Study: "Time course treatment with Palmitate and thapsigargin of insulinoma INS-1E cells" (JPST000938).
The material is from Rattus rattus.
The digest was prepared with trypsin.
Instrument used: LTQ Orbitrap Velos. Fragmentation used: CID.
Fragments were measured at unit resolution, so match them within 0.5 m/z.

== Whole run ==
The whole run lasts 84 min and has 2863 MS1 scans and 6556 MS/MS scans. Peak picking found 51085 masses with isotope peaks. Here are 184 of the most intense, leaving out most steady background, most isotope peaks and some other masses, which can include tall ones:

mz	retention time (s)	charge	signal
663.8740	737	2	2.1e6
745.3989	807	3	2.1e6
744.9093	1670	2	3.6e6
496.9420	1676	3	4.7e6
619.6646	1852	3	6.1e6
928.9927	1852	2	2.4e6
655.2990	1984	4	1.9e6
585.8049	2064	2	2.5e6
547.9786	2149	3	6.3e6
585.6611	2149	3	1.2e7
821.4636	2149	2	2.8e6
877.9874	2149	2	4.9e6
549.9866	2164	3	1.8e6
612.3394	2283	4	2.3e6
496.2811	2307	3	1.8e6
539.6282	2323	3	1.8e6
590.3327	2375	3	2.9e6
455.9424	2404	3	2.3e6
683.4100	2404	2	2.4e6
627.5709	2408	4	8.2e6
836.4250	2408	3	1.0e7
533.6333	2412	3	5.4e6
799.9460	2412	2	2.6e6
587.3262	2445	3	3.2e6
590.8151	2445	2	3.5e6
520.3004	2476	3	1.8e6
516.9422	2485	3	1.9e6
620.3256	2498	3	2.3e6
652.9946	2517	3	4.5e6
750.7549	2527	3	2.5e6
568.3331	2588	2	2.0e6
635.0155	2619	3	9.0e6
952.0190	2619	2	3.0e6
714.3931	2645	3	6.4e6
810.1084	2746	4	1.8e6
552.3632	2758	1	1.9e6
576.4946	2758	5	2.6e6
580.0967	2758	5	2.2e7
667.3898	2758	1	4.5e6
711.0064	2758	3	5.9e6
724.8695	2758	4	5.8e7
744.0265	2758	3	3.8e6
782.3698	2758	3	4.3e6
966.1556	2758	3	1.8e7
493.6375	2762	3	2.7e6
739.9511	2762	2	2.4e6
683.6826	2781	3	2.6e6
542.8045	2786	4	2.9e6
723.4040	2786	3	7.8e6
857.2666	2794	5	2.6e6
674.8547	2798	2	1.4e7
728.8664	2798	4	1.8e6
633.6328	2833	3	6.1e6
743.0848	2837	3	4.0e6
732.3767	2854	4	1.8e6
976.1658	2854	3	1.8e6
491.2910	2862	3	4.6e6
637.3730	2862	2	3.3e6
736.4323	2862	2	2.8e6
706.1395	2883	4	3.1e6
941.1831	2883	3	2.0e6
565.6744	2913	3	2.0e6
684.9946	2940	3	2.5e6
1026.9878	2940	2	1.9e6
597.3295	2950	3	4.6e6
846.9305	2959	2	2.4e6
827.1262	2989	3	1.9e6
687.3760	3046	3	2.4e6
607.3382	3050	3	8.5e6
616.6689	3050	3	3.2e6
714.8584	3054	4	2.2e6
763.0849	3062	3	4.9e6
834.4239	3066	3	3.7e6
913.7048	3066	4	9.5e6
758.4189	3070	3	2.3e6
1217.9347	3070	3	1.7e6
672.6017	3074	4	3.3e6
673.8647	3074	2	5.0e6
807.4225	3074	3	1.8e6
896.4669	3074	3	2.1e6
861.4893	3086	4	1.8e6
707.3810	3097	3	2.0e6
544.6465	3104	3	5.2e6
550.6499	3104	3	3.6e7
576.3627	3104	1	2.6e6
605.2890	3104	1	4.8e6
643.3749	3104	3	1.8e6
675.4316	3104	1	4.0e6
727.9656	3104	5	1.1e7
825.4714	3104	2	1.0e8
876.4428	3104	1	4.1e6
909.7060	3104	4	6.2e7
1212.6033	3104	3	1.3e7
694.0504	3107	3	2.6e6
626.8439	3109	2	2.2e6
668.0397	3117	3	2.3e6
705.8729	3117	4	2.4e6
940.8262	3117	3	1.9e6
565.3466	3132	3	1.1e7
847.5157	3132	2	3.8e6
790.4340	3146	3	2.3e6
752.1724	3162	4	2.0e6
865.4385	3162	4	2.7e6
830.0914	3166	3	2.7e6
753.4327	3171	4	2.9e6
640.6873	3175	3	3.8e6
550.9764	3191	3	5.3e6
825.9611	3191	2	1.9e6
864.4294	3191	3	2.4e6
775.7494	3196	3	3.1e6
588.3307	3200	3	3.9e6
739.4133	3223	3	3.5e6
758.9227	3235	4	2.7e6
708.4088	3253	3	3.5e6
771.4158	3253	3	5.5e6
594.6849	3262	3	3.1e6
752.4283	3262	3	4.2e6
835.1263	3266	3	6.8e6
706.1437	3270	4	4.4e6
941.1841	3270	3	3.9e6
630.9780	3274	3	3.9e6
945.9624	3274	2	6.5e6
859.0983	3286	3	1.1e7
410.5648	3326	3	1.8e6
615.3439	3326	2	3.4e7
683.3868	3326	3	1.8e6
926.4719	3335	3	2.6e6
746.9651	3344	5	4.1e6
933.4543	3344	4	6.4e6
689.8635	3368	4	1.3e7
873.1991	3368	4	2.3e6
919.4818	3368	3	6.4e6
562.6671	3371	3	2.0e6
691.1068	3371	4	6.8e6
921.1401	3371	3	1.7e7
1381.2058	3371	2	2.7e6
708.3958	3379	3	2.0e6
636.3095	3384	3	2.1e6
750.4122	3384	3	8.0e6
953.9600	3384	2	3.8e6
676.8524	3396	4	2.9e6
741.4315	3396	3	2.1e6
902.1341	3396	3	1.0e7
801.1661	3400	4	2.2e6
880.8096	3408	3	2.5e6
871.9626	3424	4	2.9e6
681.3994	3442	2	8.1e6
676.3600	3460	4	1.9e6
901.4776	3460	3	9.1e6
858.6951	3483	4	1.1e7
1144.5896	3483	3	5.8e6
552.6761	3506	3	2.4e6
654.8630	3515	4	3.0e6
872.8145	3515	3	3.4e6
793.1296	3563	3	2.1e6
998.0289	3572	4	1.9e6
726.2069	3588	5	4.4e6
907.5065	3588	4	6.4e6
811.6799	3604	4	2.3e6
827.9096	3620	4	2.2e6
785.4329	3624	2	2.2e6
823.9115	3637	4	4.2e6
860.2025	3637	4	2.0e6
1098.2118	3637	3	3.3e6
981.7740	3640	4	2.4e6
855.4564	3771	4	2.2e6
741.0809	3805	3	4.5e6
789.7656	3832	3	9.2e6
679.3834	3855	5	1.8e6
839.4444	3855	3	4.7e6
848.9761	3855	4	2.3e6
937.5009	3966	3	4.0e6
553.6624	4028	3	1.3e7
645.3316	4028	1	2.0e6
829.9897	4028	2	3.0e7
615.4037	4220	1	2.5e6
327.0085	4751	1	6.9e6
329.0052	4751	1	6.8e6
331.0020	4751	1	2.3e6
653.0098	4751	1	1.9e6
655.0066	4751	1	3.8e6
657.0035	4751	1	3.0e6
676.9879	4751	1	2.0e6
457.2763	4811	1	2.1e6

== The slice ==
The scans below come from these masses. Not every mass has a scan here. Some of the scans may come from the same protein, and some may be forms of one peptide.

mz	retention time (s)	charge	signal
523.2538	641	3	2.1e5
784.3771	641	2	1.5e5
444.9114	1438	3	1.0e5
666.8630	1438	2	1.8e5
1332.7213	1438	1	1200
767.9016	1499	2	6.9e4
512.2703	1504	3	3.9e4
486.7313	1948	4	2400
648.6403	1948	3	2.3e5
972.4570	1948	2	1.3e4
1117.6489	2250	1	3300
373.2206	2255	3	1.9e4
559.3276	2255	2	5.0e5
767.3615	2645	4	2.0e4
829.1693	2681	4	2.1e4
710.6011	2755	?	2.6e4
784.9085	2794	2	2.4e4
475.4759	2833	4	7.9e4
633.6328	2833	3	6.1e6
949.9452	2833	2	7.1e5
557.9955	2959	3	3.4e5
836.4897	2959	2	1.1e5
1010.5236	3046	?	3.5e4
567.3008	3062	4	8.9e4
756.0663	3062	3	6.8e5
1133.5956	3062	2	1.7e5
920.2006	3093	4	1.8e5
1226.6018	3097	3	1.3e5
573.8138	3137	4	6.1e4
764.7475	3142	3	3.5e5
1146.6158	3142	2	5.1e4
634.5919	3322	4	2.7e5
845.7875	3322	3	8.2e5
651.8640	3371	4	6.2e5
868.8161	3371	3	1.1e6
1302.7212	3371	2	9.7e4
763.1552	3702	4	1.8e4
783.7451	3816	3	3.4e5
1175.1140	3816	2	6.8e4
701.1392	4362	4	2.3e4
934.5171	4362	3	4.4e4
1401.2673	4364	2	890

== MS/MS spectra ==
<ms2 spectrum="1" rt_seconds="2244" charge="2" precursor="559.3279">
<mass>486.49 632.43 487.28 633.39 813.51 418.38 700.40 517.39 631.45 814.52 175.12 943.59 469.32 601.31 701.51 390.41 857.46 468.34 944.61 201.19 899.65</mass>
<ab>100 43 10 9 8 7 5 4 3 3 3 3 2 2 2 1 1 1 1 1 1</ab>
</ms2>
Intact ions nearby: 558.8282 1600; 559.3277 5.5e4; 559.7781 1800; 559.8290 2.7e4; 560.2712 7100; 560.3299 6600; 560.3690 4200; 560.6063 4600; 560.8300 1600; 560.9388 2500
Proposed sequence: [+304.2054]-LVDPVDR, very strong, 98%
Peak labels:
y1	175.12
b1	418.38
y4-H2O	468.34
y4-NH3	469.32
y4	486.49
b2	517.39
b3	632.43
b3 isotope	633.39
y6	700.40
b6	943.59
b6 isotope	944.61

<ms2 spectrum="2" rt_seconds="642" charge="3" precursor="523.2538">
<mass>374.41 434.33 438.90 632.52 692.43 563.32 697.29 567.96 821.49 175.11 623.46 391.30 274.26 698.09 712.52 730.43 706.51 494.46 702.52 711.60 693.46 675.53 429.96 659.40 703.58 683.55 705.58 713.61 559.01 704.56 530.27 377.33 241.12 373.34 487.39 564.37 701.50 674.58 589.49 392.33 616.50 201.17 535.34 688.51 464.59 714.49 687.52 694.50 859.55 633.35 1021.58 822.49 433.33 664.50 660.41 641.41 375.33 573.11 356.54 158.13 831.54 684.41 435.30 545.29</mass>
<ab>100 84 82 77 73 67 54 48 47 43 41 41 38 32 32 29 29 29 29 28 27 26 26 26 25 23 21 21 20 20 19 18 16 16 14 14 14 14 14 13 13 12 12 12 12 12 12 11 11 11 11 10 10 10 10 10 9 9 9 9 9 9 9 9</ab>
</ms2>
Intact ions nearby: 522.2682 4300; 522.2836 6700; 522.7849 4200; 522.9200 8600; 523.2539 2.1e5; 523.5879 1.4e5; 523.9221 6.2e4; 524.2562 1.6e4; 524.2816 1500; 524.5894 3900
Proposed sequence: [+304.2054]-EEEEAERSER, very strong, 99%
Peak labels:
y1-NH3	158.13
y1	175.11
y4++	274.26
y6++	374.41
y3	391.30
y3 isotope	392.33
b1	434.33
b1 isotope	435.30
y7++	438.90
a2	535.34
b2	563.32
b2 isotope	564.37
y9++	567.96
b7++	589.49
y5-NH3	659.40
y5-NH3 isotope	660.41
a3	664.50
b9-H2O++	688.51
b3	692.43
b3 isotope	693.46
b9++	697.29
y6-NH3	730.43
b4	821.49
b4 isotope	822.49
b6	1021.58

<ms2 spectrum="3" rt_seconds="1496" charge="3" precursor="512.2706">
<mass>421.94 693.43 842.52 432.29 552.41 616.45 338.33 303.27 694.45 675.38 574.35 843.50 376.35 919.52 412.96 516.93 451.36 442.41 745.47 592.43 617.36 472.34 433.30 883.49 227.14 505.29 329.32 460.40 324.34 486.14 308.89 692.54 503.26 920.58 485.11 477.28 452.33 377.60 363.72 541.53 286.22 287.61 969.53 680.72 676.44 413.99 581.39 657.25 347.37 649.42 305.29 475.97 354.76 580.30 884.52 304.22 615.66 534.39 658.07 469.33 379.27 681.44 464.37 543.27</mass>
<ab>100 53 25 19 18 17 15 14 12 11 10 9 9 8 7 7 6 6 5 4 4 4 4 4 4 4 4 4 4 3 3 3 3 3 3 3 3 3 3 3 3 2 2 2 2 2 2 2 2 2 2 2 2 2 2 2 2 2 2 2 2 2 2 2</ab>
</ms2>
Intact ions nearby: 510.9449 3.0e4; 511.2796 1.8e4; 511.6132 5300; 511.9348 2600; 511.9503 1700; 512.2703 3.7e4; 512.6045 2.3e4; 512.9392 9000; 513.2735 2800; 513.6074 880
Proposed sequence: [+304.2054]-AESTPEIAEQR, very strong, 99%
Peak labels:
y2-NH3	286.22
y2	303.27
y5++	308.89
b1	376.35
y7++	421.94
y3	432.29
y3 isotope	433.30
b6-H2O++	451.36
b6++	460.40
y8++	472.34
a2	477.28
y4	503.26
b2	505.29
b7++	516.93
b8++	552.41
b3-H2O	574.35
b3	592.43
y5	616.45
y5 isotope	617.36
b4-H2O	675.38
b4-H2O isotope	676.44
b4	693.43
b4 isotope	694.45
y6	745.47
y7	842.52
y7 isotope	843.50
b6	919.52
b6 isotope	920.58

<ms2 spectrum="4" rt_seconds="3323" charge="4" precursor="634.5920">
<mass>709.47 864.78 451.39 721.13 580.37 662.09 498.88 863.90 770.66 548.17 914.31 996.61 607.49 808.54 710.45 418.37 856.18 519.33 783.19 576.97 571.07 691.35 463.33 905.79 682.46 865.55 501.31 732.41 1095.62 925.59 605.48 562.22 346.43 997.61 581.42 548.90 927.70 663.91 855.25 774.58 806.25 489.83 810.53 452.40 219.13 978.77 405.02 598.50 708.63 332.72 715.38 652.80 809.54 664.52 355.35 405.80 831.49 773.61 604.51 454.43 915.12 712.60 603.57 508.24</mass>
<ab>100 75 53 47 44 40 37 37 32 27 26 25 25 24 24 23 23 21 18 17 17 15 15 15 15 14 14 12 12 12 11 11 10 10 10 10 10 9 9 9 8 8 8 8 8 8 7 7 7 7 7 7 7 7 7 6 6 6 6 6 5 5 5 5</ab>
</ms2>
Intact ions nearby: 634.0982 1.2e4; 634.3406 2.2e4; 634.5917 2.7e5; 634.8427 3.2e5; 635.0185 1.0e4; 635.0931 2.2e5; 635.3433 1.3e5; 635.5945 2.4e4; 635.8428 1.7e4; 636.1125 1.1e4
Proposed sequence: [+304.2054]-LTYQDAVNLQNYVEEK[+304.2054], very strong, 99%
Peak labels:
y3++	355.35
y4++	405.02
b1	418.37
y1	451.39
y1 isotope	452.40
b6++	498.88
b2-H2O	501.31
b2	519.33
y2	580.37
y2 isotope	581.42
b8++	605.48
y7++	607.49
b9++	662.09
y8++	663.91
b3	682.46
y3	709.47
y3 isotope	710.45
y9++	721.13
y10++	770.66
b11++	783.19
y11++	806.25
y4	808.54
y4 isotope	809.54
b4	810.53
y12++	863.90
b12++	864.78
b13++	914.31
b5	925.59
y13++	927.70
b6	996.61
b6 isotope	997.61
b7	1095.62

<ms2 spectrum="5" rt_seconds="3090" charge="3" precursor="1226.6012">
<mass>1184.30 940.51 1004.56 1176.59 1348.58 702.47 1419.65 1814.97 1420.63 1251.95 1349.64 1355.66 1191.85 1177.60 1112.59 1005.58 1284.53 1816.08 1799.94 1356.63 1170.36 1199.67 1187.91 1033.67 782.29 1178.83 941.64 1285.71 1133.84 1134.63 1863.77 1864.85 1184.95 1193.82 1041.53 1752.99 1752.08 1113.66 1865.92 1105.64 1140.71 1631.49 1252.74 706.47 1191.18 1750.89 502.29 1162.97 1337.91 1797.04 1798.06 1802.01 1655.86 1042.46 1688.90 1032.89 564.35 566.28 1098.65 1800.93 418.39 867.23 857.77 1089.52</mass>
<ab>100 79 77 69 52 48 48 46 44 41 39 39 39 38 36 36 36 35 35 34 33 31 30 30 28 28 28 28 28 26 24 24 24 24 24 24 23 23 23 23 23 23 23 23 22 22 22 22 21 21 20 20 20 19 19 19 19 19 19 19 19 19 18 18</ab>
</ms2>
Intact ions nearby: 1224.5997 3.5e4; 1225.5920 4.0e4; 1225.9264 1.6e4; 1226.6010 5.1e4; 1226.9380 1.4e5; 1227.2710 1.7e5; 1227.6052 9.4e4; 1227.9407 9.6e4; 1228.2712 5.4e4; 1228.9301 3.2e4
Proposed sequence: [+304.2054]-LTPRPSPSPMIESTPM[+31.9898]SIAGDATPLLDEM[+15.9949]DR, very weak, 25% / [+304.2054]-LTPRPSPSPM[+31.9898]IESTPMSIAGDATPLLDEM[+15.9949]DR, very weak, 10% / none of these, moderate, 65%
The site of the modification is ambiguous.
Peak labels, assuming the first:
b1	418.39
y4	566.28
y17++	940.51
y8	1004.56
y8 isotope	1005.58
y9	1105.64
b8	1140.71
y10	1176.59
y10 isotope	1177.60
b21++	1251.95
b23++	1337.91
y12	1348.58
y12 isotope	1349.64
y13	1419.65
y13 isotope	1420.63

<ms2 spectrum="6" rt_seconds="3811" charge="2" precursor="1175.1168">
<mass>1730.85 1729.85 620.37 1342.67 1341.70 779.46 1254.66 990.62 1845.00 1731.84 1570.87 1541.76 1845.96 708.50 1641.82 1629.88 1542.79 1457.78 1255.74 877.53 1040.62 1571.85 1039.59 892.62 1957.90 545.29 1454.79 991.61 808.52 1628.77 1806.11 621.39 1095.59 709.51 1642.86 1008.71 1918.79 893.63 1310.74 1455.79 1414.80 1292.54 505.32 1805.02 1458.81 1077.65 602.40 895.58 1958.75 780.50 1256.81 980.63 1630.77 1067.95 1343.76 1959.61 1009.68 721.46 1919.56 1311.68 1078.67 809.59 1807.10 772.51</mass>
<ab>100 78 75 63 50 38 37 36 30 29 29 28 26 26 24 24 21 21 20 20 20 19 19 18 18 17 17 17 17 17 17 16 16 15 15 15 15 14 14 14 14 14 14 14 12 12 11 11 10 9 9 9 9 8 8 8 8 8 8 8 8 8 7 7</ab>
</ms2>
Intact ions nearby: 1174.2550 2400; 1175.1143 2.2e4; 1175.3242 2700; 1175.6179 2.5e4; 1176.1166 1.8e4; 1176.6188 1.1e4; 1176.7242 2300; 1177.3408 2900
Proposed sequence: [+304.2054]-SLDTSSLSSQFLAYIEQR, very strong, 99%
Peak labels:
b2	505.32
y4	545.29
b3-H2O	602.40
b3	620.37
b3 isotope	621.39
y5	708.50
y5 isotope	709.51
b4	721.46
y6	779.46
b5	808.52
b5 isotope	809.59
b6-H2O	877.53
y7	892.62
b6	895.58
a7	980.63
b7-H2O	990.62
b7-H2O isotope	991.61
b7	1008.71
b7 isotope	1009.68
y8	1039.59
b8-H2O	1077.65
b8-H2O isotope	1078.67
b8	1095.59
y10	1254.66
y10 isotope	1255.74
b10	1310.74
b10 isotope	1311.68
y11	1341.70
y12	1454.79
y12 isotope	1455.79
b11	1457.78
b11 isotope	1458.81
y13	1541.76
y13 isotope	1542.79
b12	1570.87
b12 isotope	1571.85
y14	1628.77
b13	1641.82
b13 isotope	1642.86
y15	1729.85
y15 isotope	1730.85
b14	1805.02
b14 isotope	1806.11
y16	1845.00
y16 isotope	1845.96
y17	1957.90
y17 isotope	1958.75

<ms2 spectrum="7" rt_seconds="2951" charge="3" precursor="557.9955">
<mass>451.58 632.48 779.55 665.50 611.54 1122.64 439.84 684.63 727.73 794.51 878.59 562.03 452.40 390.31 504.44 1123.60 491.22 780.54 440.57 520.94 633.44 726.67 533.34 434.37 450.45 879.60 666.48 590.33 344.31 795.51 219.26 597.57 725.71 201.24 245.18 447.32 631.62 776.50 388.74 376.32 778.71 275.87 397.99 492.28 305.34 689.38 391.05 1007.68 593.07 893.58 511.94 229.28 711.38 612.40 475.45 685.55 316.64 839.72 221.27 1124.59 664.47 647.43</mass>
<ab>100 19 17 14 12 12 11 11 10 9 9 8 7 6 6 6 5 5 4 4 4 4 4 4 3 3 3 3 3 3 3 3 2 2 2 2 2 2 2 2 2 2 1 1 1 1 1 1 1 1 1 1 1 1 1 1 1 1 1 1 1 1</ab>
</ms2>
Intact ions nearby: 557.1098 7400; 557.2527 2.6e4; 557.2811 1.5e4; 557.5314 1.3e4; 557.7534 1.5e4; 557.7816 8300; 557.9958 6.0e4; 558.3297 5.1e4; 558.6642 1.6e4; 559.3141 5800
Proposed sequence: [+304.2054]-EVVFVEDVK[+304.2054], very strong, 99%
Peak labels:
b4++	390.31
b5++	439.84
y5++	447.32
y1	451.58
y1 isotope	452.40
b6++	504.44
y6++	520.94
b8++	611.54
b3	632.48
b3 isotope	633.44
y3	665.50
y3 isotope	666.48
b4	779.55
b4 isotope	780.54
y4	794.51
y4 isotope	795.51
b5	878.59
b5 isotope	879.60
y5	893.58
b6	1007.68
b7	1122.64
b7 isotope	1123.60

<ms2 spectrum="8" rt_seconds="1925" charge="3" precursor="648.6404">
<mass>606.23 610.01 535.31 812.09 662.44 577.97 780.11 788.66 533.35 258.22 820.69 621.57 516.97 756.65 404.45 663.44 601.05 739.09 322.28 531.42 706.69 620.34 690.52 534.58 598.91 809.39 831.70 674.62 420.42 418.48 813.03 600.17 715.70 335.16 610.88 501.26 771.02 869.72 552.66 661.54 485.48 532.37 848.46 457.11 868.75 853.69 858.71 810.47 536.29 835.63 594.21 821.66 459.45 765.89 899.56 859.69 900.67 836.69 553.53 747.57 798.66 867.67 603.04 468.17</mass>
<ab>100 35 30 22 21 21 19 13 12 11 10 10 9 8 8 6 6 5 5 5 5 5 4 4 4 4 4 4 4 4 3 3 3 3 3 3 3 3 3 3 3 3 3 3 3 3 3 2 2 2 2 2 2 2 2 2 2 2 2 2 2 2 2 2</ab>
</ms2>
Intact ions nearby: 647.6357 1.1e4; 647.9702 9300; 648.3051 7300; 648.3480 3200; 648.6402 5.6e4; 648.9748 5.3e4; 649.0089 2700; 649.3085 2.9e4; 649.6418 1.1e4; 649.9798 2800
Proposed sequence: [+304.2054]-VEEVRDAM[+15.9949]ENEM[+15.9949]R, very strong, 99%
Peak labels:
y2	322.28
b1	404.45
b6++	516.97
b2	533.35
b3	662.44
b3 isotope	663.44
b11++	812.09

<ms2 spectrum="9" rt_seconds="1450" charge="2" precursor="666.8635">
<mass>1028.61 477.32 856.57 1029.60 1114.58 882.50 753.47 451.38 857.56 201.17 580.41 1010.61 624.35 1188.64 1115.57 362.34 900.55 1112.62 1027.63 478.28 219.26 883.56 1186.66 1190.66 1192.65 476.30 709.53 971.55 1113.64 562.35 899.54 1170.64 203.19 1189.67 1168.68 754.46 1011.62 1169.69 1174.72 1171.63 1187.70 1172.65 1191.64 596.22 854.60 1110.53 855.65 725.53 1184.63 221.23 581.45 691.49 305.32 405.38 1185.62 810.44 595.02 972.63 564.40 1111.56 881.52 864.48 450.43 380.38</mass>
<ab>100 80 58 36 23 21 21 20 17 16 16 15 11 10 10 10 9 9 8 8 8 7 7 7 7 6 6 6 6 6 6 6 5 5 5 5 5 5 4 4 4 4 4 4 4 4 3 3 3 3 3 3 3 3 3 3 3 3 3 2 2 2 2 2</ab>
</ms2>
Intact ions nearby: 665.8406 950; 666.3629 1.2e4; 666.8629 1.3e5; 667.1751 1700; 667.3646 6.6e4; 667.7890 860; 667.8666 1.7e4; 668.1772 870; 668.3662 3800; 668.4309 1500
Proposed sequence: [+304.2054]-GDSSGSSK[+304.2054], strong, 90%
Peak labels:
b1	362.34
y1	451.38
b2	477.32
b2 isotope	478.28
b3	564.40
y6	856.57
y6 isotope	857.56
b7-H2O	864.48
b7	882.50
b7 isotope	883.56
y7	971.55
y7 isotope	972.63

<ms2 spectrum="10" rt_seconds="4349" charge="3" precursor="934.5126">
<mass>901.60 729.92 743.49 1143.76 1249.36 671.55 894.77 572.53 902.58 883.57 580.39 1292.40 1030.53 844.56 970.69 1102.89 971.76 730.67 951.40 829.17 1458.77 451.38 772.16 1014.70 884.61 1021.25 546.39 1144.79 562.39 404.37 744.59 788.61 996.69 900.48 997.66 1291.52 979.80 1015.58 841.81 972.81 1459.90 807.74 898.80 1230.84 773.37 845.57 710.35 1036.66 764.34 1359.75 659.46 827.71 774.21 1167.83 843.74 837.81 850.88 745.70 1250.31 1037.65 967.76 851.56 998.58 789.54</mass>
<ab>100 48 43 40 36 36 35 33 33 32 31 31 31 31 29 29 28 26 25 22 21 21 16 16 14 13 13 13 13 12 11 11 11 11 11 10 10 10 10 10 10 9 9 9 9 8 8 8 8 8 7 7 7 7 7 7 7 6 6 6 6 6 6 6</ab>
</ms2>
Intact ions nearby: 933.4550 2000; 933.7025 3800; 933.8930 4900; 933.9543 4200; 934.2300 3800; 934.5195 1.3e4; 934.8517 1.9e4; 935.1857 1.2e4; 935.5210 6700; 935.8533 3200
Proposed sequence: [+304.2054]-VAALENQISEVSELLGTYEK[+304.2054], very strong, 99%
Peak labels:
b1	404.37
y1	451.38
b3	546.39
y2-H2O	562.39
b8++	572.53
y2	580.39
b4	659.46
b10-H2O++	671.55
b11++	729.92
y3	743.49
y3 isotope	744.59
b5	788.61
b5 isotope	789.54
b13-H2O++	829.17
y4	844.56
y4 isotope	845.57
y5-H2O	883.57
b14++	894.77
y5	901.60
b15++	951.40
b16-H2O++	970.69
b16++	979.80
y6-H2O	996.69
y6	1014.70
y6 isotope	1015.58
b17-H2O++	1021.25
b17++ or b7	1030.53
b18-H2O++	1102.89
b8	1143.76
b8 isotope	1144.79
b9	1230.84
b10	1359.75
b11	1458.77
b11 isotope	1459.90

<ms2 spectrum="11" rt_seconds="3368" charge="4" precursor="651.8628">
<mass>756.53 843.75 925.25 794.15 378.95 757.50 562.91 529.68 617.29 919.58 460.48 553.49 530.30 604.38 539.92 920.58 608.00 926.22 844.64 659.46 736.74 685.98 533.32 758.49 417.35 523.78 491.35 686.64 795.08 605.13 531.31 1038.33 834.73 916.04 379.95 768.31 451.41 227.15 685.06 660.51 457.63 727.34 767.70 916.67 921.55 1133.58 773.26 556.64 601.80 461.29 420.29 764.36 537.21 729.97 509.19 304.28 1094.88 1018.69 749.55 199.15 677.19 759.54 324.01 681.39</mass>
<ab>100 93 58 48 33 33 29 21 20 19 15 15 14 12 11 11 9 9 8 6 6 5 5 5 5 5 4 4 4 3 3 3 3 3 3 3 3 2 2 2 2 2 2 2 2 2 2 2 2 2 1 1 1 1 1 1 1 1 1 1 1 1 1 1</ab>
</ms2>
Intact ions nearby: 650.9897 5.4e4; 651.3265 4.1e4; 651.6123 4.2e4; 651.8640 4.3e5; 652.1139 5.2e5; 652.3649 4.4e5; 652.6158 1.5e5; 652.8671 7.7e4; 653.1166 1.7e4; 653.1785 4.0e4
Proposed sequence: [+304.2054]-DIIK[+304.2054]EYTDVYPEIIER, very strong, 99%
Peak labels:
y6++	378.95
y3	417.35
y7++	460.48
y4	530.30
y4 isotope	531.31
b2	533.32
b4++	539.92
b5++	604.38
y5	659.46
y5 isotope	660.51
b6++	685.98
b7++	736.74
y6	756.53
y6 isotope	757.50
b8++	794.15
b9-H2O++	834.73
b9++	843.75
b10-H2O++	916.04
y7	919.58
y7 isotope	920.58
b10++	925.25
b12++	1038.33

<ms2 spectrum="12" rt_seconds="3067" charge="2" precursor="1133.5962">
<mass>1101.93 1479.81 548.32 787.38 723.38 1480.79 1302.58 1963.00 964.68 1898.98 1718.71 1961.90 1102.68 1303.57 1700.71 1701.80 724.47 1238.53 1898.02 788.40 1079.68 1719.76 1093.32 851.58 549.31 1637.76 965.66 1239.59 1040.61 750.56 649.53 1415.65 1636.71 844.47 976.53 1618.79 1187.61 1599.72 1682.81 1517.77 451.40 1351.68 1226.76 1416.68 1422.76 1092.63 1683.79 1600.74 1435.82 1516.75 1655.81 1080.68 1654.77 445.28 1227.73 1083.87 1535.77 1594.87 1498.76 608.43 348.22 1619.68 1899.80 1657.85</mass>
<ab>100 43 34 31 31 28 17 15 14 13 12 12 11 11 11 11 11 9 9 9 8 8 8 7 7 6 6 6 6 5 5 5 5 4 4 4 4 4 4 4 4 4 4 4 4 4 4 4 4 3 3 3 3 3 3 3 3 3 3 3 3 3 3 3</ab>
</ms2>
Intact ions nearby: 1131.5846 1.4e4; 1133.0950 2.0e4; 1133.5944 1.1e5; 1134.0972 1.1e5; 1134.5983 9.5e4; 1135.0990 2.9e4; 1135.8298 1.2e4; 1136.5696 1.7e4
Proposed sequence: [+304.2054]-GM[+15.9949]YDGPVFDLTTTPK[+304.2054], very strong, 99%
Peak labels:
y1	451.40
y2	548.32
y2 isotope	549.31
y3	649.53
y4	750.56
b4	787.38
b4 isotope	788.40
b5	844.47
y5	851.58
y6	964.68
y6 isotope	965.66
b7	1040.61
y7	1079.68
y7 isotope	1080.68
b8	1187.61
y8	1226.76
y8 isotope	1227.73
b9	1302.58
b9 isotope	1303.57
b10	1415.65
b10 isotope	1416.68
y10	1422.76
y11	1479.81
y11 isotope	1480.79
b11-H2O	1498.76
b11	1516.75
y12	1594.87
b12-H2O	1599.72
b12-H2O isotope	1600.74
b13-H2O	1700.71
b13-H2O isotope	1701.80
b13	1718.71
b13 isotope	1719.76

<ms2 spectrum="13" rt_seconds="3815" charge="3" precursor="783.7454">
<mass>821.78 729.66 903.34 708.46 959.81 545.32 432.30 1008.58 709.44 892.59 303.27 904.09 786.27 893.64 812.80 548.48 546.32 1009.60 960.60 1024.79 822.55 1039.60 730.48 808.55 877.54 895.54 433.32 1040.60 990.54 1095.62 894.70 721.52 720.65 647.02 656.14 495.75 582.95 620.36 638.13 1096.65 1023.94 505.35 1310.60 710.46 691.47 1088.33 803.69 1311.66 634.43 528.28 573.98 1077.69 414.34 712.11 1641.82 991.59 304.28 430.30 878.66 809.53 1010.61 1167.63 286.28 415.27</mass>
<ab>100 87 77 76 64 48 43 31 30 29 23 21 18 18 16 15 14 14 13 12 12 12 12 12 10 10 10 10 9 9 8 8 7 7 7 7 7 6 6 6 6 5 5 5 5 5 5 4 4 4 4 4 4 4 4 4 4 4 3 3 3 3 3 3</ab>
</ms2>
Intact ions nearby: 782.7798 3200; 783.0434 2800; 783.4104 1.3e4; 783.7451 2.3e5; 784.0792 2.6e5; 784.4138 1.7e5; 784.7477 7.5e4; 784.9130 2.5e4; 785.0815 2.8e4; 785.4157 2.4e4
The same neutral mass as scan 6, in a different charge state and at about the same time. The peaks in common include scan 6's b6, b7, b8, b13, y4, y5, y7 and y8.
Proposed sequence: [+304.2054]-SLDTSSLSSQFLAYIEQR, very strong, 99%
Peak labels:
y2-NH3	286.28
y2	303.27
y3-H2O	414.34
y3	432.30
y3 isotope	433.32
b2	505.35
y4-NH3	528.28
y4	545.32
y4 isotope	546.32
b8++	548.48
b9-H2O++	582.95
b3	620.36
b10-H2O++	647.02
b10++	656.14
y5-NH3	691.47
y5	708.46
y5 isotope	709.44
b11-H2O++	720.65
b4	721.52
b11++	729.66
b12++	786.27
b5	808.55
b5 isotope	809.53
b13-H2O++	812.80
b13++	821.78
b6-H2O	877.54
b6-H2O isotope	878.66
y7	892.59
y7 isotope	893.64
b6	895.54
b14++	903.34
b15++	959.81
b7-H2O	990.54
b7-H2O isotope	991.59
b7	1008.58
b7 isotope	1009.60
y8	1039.60
y8 isotope	1040.60
b8-H2O	1077.69
b17++	1088.33
b8	1095.62
b8 isotope	1096.65
y9	1167.63
b13	1641.82

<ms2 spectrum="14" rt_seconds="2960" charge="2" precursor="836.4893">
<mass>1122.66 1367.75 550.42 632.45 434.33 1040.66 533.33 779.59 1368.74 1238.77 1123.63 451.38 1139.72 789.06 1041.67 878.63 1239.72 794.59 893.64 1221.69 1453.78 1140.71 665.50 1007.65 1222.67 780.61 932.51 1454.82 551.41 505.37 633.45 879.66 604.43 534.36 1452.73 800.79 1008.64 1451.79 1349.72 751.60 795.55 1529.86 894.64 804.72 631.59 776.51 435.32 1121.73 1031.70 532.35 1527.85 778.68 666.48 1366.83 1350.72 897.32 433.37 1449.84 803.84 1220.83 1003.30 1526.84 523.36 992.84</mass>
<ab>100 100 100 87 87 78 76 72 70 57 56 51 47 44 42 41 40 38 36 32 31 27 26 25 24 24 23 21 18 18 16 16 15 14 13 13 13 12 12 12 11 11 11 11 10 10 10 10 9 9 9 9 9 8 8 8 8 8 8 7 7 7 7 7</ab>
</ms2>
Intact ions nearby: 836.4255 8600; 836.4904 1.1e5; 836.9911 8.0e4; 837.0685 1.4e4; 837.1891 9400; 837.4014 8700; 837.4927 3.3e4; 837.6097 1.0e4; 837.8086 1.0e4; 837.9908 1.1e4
The same neutral mass as scan 7, in a different charge state and at about the same time. Recurring here: that scan's b4, b5, b6, b7, y1, y3, y4 and y5.
Proposed sequence: [+304.2054]-EVVFVEDVK[+304.2054], very strong, 99%
Peak labels:
y1-H2O	433.37
b1	434.33
b1 isotope	435.32
y1	451.38
a2	505.37
y2-H2O	532.35
b2	533.33
b2 isotope	534.36
y2	550.42
y2 isotope	551.41
a3	604.43
b3	632.45
b3 isotope	633.45
y3	665.50
y3 isotope	666.48
y4-H2O	776.51
b4	779.59
b4 isotope	780.61
y4	794.59
y4 isotope	795.55
b5	878.63
b5 isotope	879.66
y5	893.64
y5 isotope	894.64
b6	1007.65
b6 isotope	1008.64
y6	1040.66
y6 isotope	1041.67
y7-H2O	1121.73
b7	1122.66
b7 isotope	1123.63
y7	1139.72
y7 isotope	1140.71
y8-H2O	1220.83
b8	1221.69
b8 isotope	1222.67
y8	1238.77
y8 isotope	1239.72

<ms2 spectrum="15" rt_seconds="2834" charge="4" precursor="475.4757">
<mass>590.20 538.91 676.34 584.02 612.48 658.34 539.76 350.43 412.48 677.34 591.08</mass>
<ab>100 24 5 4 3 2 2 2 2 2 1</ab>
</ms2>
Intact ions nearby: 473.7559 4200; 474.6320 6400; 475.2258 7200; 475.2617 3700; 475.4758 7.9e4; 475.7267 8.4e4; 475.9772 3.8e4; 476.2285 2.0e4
Proposed sequence: [+304.2054]-QLHDDYFYHDEL, strong, 90%
Peak labels:
b6++	538.91
b11+++	590.20
b7++	612.48
y5-H2O	658.34
y5	676.34
y5 isotope	677.34

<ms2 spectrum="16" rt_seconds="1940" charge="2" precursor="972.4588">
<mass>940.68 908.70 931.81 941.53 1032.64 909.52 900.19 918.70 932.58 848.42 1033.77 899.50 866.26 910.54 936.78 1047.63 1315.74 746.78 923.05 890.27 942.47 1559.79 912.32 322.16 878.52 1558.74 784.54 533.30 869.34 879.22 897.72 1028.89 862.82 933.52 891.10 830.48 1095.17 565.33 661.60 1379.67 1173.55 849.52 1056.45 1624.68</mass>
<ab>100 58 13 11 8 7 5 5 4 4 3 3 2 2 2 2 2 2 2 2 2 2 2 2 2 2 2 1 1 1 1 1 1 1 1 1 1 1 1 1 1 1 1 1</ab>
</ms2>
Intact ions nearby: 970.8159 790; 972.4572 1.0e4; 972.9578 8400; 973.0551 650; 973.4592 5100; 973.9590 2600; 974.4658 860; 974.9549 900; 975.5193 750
Proposed sequence: [+304.2054]-VEEVRDAM[+15.9949]ENEM[+15.9949]R, strong, 90%
Peak labels:
b5-H2O	899.50
b6	1032.64
b6 isotope	1033.77

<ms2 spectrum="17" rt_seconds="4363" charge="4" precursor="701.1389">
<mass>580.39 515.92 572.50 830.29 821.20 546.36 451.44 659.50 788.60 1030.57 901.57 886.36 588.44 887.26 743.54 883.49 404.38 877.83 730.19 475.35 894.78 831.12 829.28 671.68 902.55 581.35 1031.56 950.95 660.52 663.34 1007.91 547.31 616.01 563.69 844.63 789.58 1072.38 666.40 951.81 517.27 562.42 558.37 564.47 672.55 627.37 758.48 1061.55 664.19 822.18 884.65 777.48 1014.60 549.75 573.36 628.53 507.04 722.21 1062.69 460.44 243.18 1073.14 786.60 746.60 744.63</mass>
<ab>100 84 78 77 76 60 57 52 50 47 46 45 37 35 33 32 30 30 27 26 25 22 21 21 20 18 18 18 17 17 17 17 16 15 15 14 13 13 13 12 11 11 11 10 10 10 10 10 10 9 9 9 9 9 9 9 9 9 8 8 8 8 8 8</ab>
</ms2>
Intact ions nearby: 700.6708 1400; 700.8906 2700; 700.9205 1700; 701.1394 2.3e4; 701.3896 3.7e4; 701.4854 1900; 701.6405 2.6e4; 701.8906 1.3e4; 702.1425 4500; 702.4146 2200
Same neutral mass as scan 10, at another charge and at about the same time. Shared peaks include that scan's b11++, b14++, y1, y2, y3, y4, y5 and y6.
Proposed sequence: [+304.2054]-VAALENQISEVSELLGTYEK[+304.2054], very strong, 99%
Peak labels:
b1	404.38
y1	451.44
b2	475.35
b3	546.36
b3 isotope	547.31
y2-H2O	562.42
y2	580.39
y2 isotope	581.35
b4	659.50
b4 isotope	660.52
y10++	722.21
b11++	730.19
y3	743.54
y3 isotope	744.63
y11++	786.60
b5	788.60
b5 isotope	789.58
y12++	830.29
y4	844.63
y13++	886.36
b14++	894.78
y5	901.57
b15++ or y14++	950.95
y15++	1007.91
y6	1014.60
y16++	1072.38

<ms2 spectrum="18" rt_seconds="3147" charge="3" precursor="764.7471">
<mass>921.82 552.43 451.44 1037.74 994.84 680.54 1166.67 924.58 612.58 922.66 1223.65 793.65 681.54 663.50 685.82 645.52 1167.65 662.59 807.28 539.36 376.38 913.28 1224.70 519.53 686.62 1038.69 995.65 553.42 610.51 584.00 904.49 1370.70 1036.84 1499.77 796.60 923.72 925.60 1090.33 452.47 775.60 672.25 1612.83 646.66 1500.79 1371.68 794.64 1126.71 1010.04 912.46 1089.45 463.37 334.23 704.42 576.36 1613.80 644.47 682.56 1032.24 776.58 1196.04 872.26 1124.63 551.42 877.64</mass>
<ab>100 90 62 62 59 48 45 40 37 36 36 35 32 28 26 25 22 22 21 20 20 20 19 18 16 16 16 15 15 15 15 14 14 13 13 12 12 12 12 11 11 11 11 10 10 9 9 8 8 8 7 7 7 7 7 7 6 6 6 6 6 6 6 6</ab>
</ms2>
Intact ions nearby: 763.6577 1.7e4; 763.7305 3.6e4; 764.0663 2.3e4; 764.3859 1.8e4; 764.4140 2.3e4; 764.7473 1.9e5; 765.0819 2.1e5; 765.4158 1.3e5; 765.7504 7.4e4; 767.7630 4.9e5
Proposed sequence: [+304.2054]-AYAADQLEGFELQTK[+304.2054], very strong, 99%
Peak labels:
b1	376.38
y1	451.44
y1 isotope	452.47
b7++	519.53
b2	539.36
y2	552.43
y2 isotope	553.42
b8++	584.00
b3	610.51
b9++	612.58
y3-H2O	662.59
b4-H2O or y3-NH3	663.50
y3	680.54
b10++	685.82
y4-H2O	775.60
y4	793.65
y4 isotope	794.64
b5	796.60
b12++	807.28
y13++	877.64
b14++	921.82
y5	922.66
y5 isotope	923.72
b6	924.58
b6 isotope	925.60
b7	1037.74
b7 isotope	1038.69
y7	1126.71
b8	1166.67
b8 isotope	1167.65
b9	1223.65
b9 isotope	1224.70
b10	1370.70
b10 isotope	1371.68
b11	1499.77
b11 isotope	1500.79
b12	1612.83
b12 isotope	1613.80

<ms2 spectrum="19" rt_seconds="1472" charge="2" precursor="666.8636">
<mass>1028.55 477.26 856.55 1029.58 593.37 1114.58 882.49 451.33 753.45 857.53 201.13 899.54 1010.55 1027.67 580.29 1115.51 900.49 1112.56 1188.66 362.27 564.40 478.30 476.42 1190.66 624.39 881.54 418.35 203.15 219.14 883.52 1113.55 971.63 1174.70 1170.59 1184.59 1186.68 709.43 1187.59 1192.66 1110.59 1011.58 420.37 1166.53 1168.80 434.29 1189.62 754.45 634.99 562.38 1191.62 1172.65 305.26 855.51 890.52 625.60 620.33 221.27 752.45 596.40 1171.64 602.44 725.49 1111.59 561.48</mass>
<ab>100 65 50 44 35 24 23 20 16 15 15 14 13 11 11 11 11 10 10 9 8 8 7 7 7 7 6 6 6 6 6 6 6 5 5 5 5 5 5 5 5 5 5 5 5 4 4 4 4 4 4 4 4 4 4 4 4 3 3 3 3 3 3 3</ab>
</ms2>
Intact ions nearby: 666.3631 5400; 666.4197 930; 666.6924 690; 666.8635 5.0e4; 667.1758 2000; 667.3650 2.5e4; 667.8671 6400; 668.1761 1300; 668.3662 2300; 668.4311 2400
Same precursor as scan 9 and at about the same time. Shared peaks include that scan's b1, b2, b3, b7, y1, y6 and y7.
Proposed sequence: [+304.2054]-GDSSGSSK[+304.2054], strong, 95%
Peak labels:
b1	362.27
y1-NH3	434.29
y1	451.33
b2	477.26
b2 isotope	478.30
b3	564.40
y5-NH3	752.45
y6	856.55
y6 isotope	857.53
b7	882.49
b7 isotope	883.52
y7	971.63

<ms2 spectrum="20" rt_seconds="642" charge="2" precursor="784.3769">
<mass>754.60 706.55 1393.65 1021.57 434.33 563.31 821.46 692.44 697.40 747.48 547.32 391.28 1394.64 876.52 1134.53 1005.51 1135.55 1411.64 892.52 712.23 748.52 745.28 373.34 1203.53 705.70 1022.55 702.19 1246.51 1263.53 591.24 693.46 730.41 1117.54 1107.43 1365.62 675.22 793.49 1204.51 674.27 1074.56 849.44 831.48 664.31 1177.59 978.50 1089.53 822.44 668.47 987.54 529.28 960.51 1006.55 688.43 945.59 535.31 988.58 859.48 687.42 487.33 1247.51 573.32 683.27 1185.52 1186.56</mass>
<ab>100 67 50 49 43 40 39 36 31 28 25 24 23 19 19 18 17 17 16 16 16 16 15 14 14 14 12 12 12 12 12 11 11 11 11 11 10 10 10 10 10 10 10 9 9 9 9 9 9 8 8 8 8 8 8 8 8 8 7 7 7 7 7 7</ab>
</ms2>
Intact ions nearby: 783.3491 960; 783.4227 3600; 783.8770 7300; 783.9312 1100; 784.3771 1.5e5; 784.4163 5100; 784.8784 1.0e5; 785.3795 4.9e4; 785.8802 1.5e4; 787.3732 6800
Same neutral mass as scan 2, at another charge and at about the same time. Recurring here: scan 2's b1, b2, b3, b4, b6, b9++ and y3.
Proposed sequence: [+304.2054]-EEEEAERSER, very strong, 99%
Peak labels:
y3-H2O	373.34
y3	391.28
b1	434.33
a2	535.31
y4	547.32
b2	563.31
b3	692.44
b3 isotope	693.46
b9++	697.40
y6-NH3	730.41
y6	747.48
y6 isotope	748.52
a4	793.49
b4	821.46
b4 isotope	822.44
y7-NH3	859.48
y7	876.52
b5	892.52
y8-H2O	987.54
y8	1005.51
y8 isotope	1006.55
b6	1021.57
b6 isotope	1022.55
y9-NH3	1117.54
y9	1134.53
y9 isotope	1135.55
b7	1177.59
b9	1393.65
b9 isotope	1394.64

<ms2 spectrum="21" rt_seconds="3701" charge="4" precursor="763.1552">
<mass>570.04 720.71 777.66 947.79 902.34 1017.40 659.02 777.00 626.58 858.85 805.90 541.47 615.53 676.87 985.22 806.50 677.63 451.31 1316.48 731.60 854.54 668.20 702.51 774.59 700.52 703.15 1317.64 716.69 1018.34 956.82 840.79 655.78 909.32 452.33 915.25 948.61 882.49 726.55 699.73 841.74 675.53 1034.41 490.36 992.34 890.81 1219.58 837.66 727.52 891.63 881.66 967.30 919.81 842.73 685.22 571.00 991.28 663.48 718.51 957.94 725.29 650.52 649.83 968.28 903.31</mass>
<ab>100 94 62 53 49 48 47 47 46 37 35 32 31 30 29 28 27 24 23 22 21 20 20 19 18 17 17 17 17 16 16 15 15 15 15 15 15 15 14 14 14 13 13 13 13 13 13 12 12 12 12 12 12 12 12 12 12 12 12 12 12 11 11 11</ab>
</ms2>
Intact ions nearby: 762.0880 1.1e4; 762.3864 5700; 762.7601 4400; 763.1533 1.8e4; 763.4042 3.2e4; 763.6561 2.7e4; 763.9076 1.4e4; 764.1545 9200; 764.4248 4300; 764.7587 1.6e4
Proposed sequence: [+304.2054]-FADDTYTESYISTIGVDFK[+304.2054]IR, very strong, 99%
Peak labels:
y6++	541.47
y7++	570.04
y8++	626.58
y3-H2O	702.51
y3 or y10++	720.71
y11++	777.00
b11++	805.90
b5	854.54
y12++	858.85
y13++	902.34
b14-H2O++	947.79
b14++	956.82
b15++	985.22
y15++ or b6	1017.40

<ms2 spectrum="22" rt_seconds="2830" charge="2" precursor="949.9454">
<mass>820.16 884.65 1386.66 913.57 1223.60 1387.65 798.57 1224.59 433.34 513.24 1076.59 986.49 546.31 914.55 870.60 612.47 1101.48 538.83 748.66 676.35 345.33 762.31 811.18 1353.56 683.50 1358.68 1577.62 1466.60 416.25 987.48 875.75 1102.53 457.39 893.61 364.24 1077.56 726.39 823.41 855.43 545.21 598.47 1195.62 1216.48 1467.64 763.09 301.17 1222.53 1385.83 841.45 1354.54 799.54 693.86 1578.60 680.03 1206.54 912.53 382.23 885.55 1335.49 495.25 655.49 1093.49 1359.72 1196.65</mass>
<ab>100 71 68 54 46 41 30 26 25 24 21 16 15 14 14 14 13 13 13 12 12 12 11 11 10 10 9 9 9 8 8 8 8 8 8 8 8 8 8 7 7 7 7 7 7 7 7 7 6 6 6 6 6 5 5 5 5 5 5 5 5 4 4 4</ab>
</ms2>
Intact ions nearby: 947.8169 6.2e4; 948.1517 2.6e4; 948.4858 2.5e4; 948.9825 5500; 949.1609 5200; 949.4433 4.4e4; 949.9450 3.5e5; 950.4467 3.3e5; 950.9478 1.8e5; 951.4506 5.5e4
Same neutral mass as scan 15, in a different charge state and at about the same time. The peaks in common include scan 15's b6++, b7++ and y5.
Proposed sequence: [+304.2054]-QLHDDYFYHDEL, very strong, 99%
Peak labels:
b1	433.34
y4-H2O	495.25
y4	513.24
b6++	538.83
b2	546.31
b7++	612.47
a3	655.49
y5	676.35
b3	683.50
b8++	693.86
b4	798.57
b4 isotope	799.54
b10++	820.16
y6	823.41
b11++	884.65
b5	913.57
b5 isotope	914.55
y7	986.49
y7 isotope	987.48
b6	1076.59
b6 isotope	1077.56
y8	1101.48
y8 isotope	1102.53
a7	1195.62
b7-NH3	1206.54
y9	1216.48
b7	1223.60
b7 isotope	1224.59
y10-H2O	1335.49
y10	1353.56
y10 isotope	1354.54
a8	1358.68
b8	1386.66
b8 isotope	1387.65
y11	1466.60
y11 isotope	1467.64

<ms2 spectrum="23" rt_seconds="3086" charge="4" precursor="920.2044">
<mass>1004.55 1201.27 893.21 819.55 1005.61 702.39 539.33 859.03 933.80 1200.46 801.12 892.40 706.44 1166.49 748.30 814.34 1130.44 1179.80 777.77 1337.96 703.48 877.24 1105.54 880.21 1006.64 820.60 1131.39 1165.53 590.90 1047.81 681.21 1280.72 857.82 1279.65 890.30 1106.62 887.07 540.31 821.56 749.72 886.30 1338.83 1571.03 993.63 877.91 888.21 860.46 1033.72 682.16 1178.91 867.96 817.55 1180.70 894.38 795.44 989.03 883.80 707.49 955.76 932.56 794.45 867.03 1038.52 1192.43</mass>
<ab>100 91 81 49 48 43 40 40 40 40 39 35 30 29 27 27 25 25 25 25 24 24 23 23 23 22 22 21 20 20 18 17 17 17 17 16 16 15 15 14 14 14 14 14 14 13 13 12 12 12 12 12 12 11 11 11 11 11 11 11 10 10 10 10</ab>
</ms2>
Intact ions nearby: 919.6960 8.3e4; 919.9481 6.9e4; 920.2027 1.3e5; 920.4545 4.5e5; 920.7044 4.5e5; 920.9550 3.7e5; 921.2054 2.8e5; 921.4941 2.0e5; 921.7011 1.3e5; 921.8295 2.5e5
Proposed sequence: [+304.2054]-LTPRPSPSPM[+31.9898]IESTPMSIAGDATPLLDEM[+15.9949]DR, very weak, 25% / [+304.2054]-LTPRPSPSPMIESTPM[+31.9898]SIAGDATPLLDEM[+15.9949]DR, very weak, 10% / none of these, moderate, 65%
The site of the modification is ambiguous.
Peak labels, assuming the first:
y5	681.21
y6	794.45
y7-NH3	890.30
y8	1004.55
y8 isotope	1005.61
y9	1105.54
y9 isotope	1106.62
b18++ or y21-H2O++	1130.44
b19++	1165.53
b23++	1337.96

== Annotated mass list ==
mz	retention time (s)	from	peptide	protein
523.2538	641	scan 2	[+304.2054]-EEEEAERSER	Ubr5
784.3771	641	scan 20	[+304.2054]-EEEEAERSER	Ubr5
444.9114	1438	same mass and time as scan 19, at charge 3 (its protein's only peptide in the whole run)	[+304.2054]-GDSSGSSK[+304.2054]	R3hdm1 (rests on one peptide)
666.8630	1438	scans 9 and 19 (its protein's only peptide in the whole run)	[+304.2054]-GDSSGSSK[+304.2054]	R3hdm1 (rests on one peptide)
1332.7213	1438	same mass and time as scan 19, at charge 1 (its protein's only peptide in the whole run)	[+304.2054]-GDSSGSSK[+304.2054]	R3hdm1 (rests on one peptide)
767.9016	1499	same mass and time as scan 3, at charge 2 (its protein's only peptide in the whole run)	[+304.2054]-AESTPEIAEQR	Gps1 (rests on one peptide)
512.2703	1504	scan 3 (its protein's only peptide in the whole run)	[+304.2054]-AESTPEIAEQR	Gps1 (rests on one peptide)
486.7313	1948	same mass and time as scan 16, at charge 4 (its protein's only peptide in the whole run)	[+304.2054]-VEEVRDAM[+15.9949]ENEM[+15.9949]R	Immt (rests on one peptide)
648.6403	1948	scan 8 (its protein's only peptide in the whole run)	[+304.2054]-VEEVRDAM[+15.9949]ENEM[+15.9949]R	Immt (rests on one peptide)
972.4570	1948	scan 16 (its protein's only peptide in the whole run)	[+304.2054]-VEEVRDAM[+15.9949]ENEM[+15.9949]R	Immt (rests on one peptide)
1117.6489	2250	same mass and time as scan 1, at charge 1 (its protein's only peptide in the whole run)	[+304.2054]-LVDPVDR	Mrpl24 (rests on one peptide)
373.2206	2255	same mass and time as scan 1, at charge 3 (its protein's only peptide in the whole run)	[+304.2054]-LVDPVDR	Mrpl24 (rests on one peptide)
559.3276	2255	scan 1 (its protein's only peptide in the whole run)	[+304.2054]-LVDPVDR	Mrpl24 (rests on one peptide)
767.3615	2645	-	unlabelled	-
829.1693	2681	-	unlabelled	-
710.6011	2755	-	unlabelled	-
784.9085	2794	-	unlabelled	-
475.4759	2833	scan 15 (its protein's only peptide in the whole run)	[+304.2054]-QLHDDYFYHDEL	Rcn2 (rests on one peptide)
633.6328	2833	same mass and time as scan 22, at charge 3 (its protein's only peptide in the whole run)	[+304.2054]-QLHDDYFYHDEL	Rcn2 (rests on one peptide)
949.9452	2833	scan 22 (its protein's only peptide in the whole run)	[+304.2054]-QLHDDYFYHDEL	Rcn2 (rests on one peptide)
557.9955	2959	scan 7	[+304.2054]-EVVFVEDVK[+304.2054]	Ubr5
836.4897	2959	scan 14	[+304.2054]-EVVFVEDVK[+304.2054]	Ubr5
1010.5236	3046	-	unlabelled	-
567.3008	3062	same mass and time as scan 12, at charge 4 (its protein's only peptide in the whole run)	[+304.2054]-GM[+15.9949]YDGPVFDLTTTPK[+304.2054]	Dpysl3 (rests on one peptide)
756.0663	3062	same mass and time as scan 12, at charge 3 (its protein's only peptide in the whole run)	[+304.2054]-GM[+15.9949]YDGPVFDLTTTPK[+304.2054]	Dpysl3 (rests on one peptide)
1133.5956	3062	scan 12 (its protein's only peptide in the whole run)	[+304.2054]-GM[+15.9949]YDGPVFDLTTTPK[+304.2054]	Dpysl3 (rests on one peptide)
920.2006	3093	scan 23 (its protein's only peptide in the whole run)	[+304.2054]-LTPRPSPSPM[+31.9898]IESTPMSIAGDATPLLDEM[+15.9949]DR (only a guess)	Supt6h, if the peptide is right (rests on one peptide)
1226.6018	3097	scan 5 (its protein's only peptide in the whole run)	[+304.2054]-LTPRPSPSPMIESTPM[+31.9898]SIAGDATPLLDEM[+15.9949]DR (only a guess)	Supt6h, if the peptide is right (rests on one peptide)
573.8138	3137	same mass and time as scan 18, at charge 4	[+304.2054]-AYAADQLEGFELQTK[+304.2054]	Gcc1
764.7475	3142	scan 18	[+304.2054]-AYAADQLEGFELQTK[+304.2054]	Gcc1
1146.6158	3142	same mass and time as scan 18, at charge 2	[+304.2054]-AYAADQLEGFELQTK[+304.2054]	Gcc1
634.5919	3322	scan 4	[+304.2054]-LTYQDAVNLQNYVEEK[+304.2054]	Ubr5
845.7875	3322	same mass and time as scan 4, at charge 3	[+304.2054]-LTYQDAVNLQNYVEEK[+304.2054]	Ubr5
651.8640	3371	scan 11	[+304.2054]-DIIK[+304.2054]EYTDVYPEIIER	Maged2
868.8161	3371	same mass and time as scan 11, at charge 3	[+304.2054]-DIIK[+304.2054]EYTDVYPEIIER	Maged2
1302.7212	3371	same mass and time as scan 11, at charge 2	[+304.2054]-DIIK[+304.2054]EYTDVYPEIIER	Maged2
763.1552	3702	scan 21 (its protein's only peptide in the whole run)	[+304.2054]-FADDTYTESYISTIGVDFK[+304.2054]IR	Rab1A (or a close relative) (rests on one peptide)
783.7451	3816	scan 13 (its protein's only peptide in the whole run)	[+304.2054]-SLDTSSLSSQFLAYIEQR	Lrch3 (rests on one peptide)
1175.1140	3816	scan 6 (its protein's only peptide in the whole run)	[+304.2054]-SLDTSSLSSQFLAYIEQR	Lrch3 (rests on one peptide)
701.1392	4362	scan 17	[+304.2054]-VAALENQISEVSELLGTYEK[+304.2054]	Gcc1
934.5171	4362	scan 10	[+304.2054]-VAALENQISEVSELLGTYEK[+304.2054]	Gcc1
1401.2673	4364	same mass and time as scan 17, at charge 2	[+304.2054]-VAALENQISEVSELLGTYEK[+304.2054]	Gcc1

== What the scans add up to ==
- Scans 2, 4, 7, 14 and 20: 3 peptides of E3 ubiquitin-protein ligase UBR5 (Ubr5, Q62671, Rattus norvegicus). These scans cover residues 644-652, 929-938 and 1808-1823 of its 2788 residues.
- Scans 10, 17 and 18: 2 peptides of GRIP and coiled-coil domain-containing protein 1 (Gcc1, A6IEA5, Rattus norvegicus). These scans cover residues 279-293 and 363-382 of its 778 residues.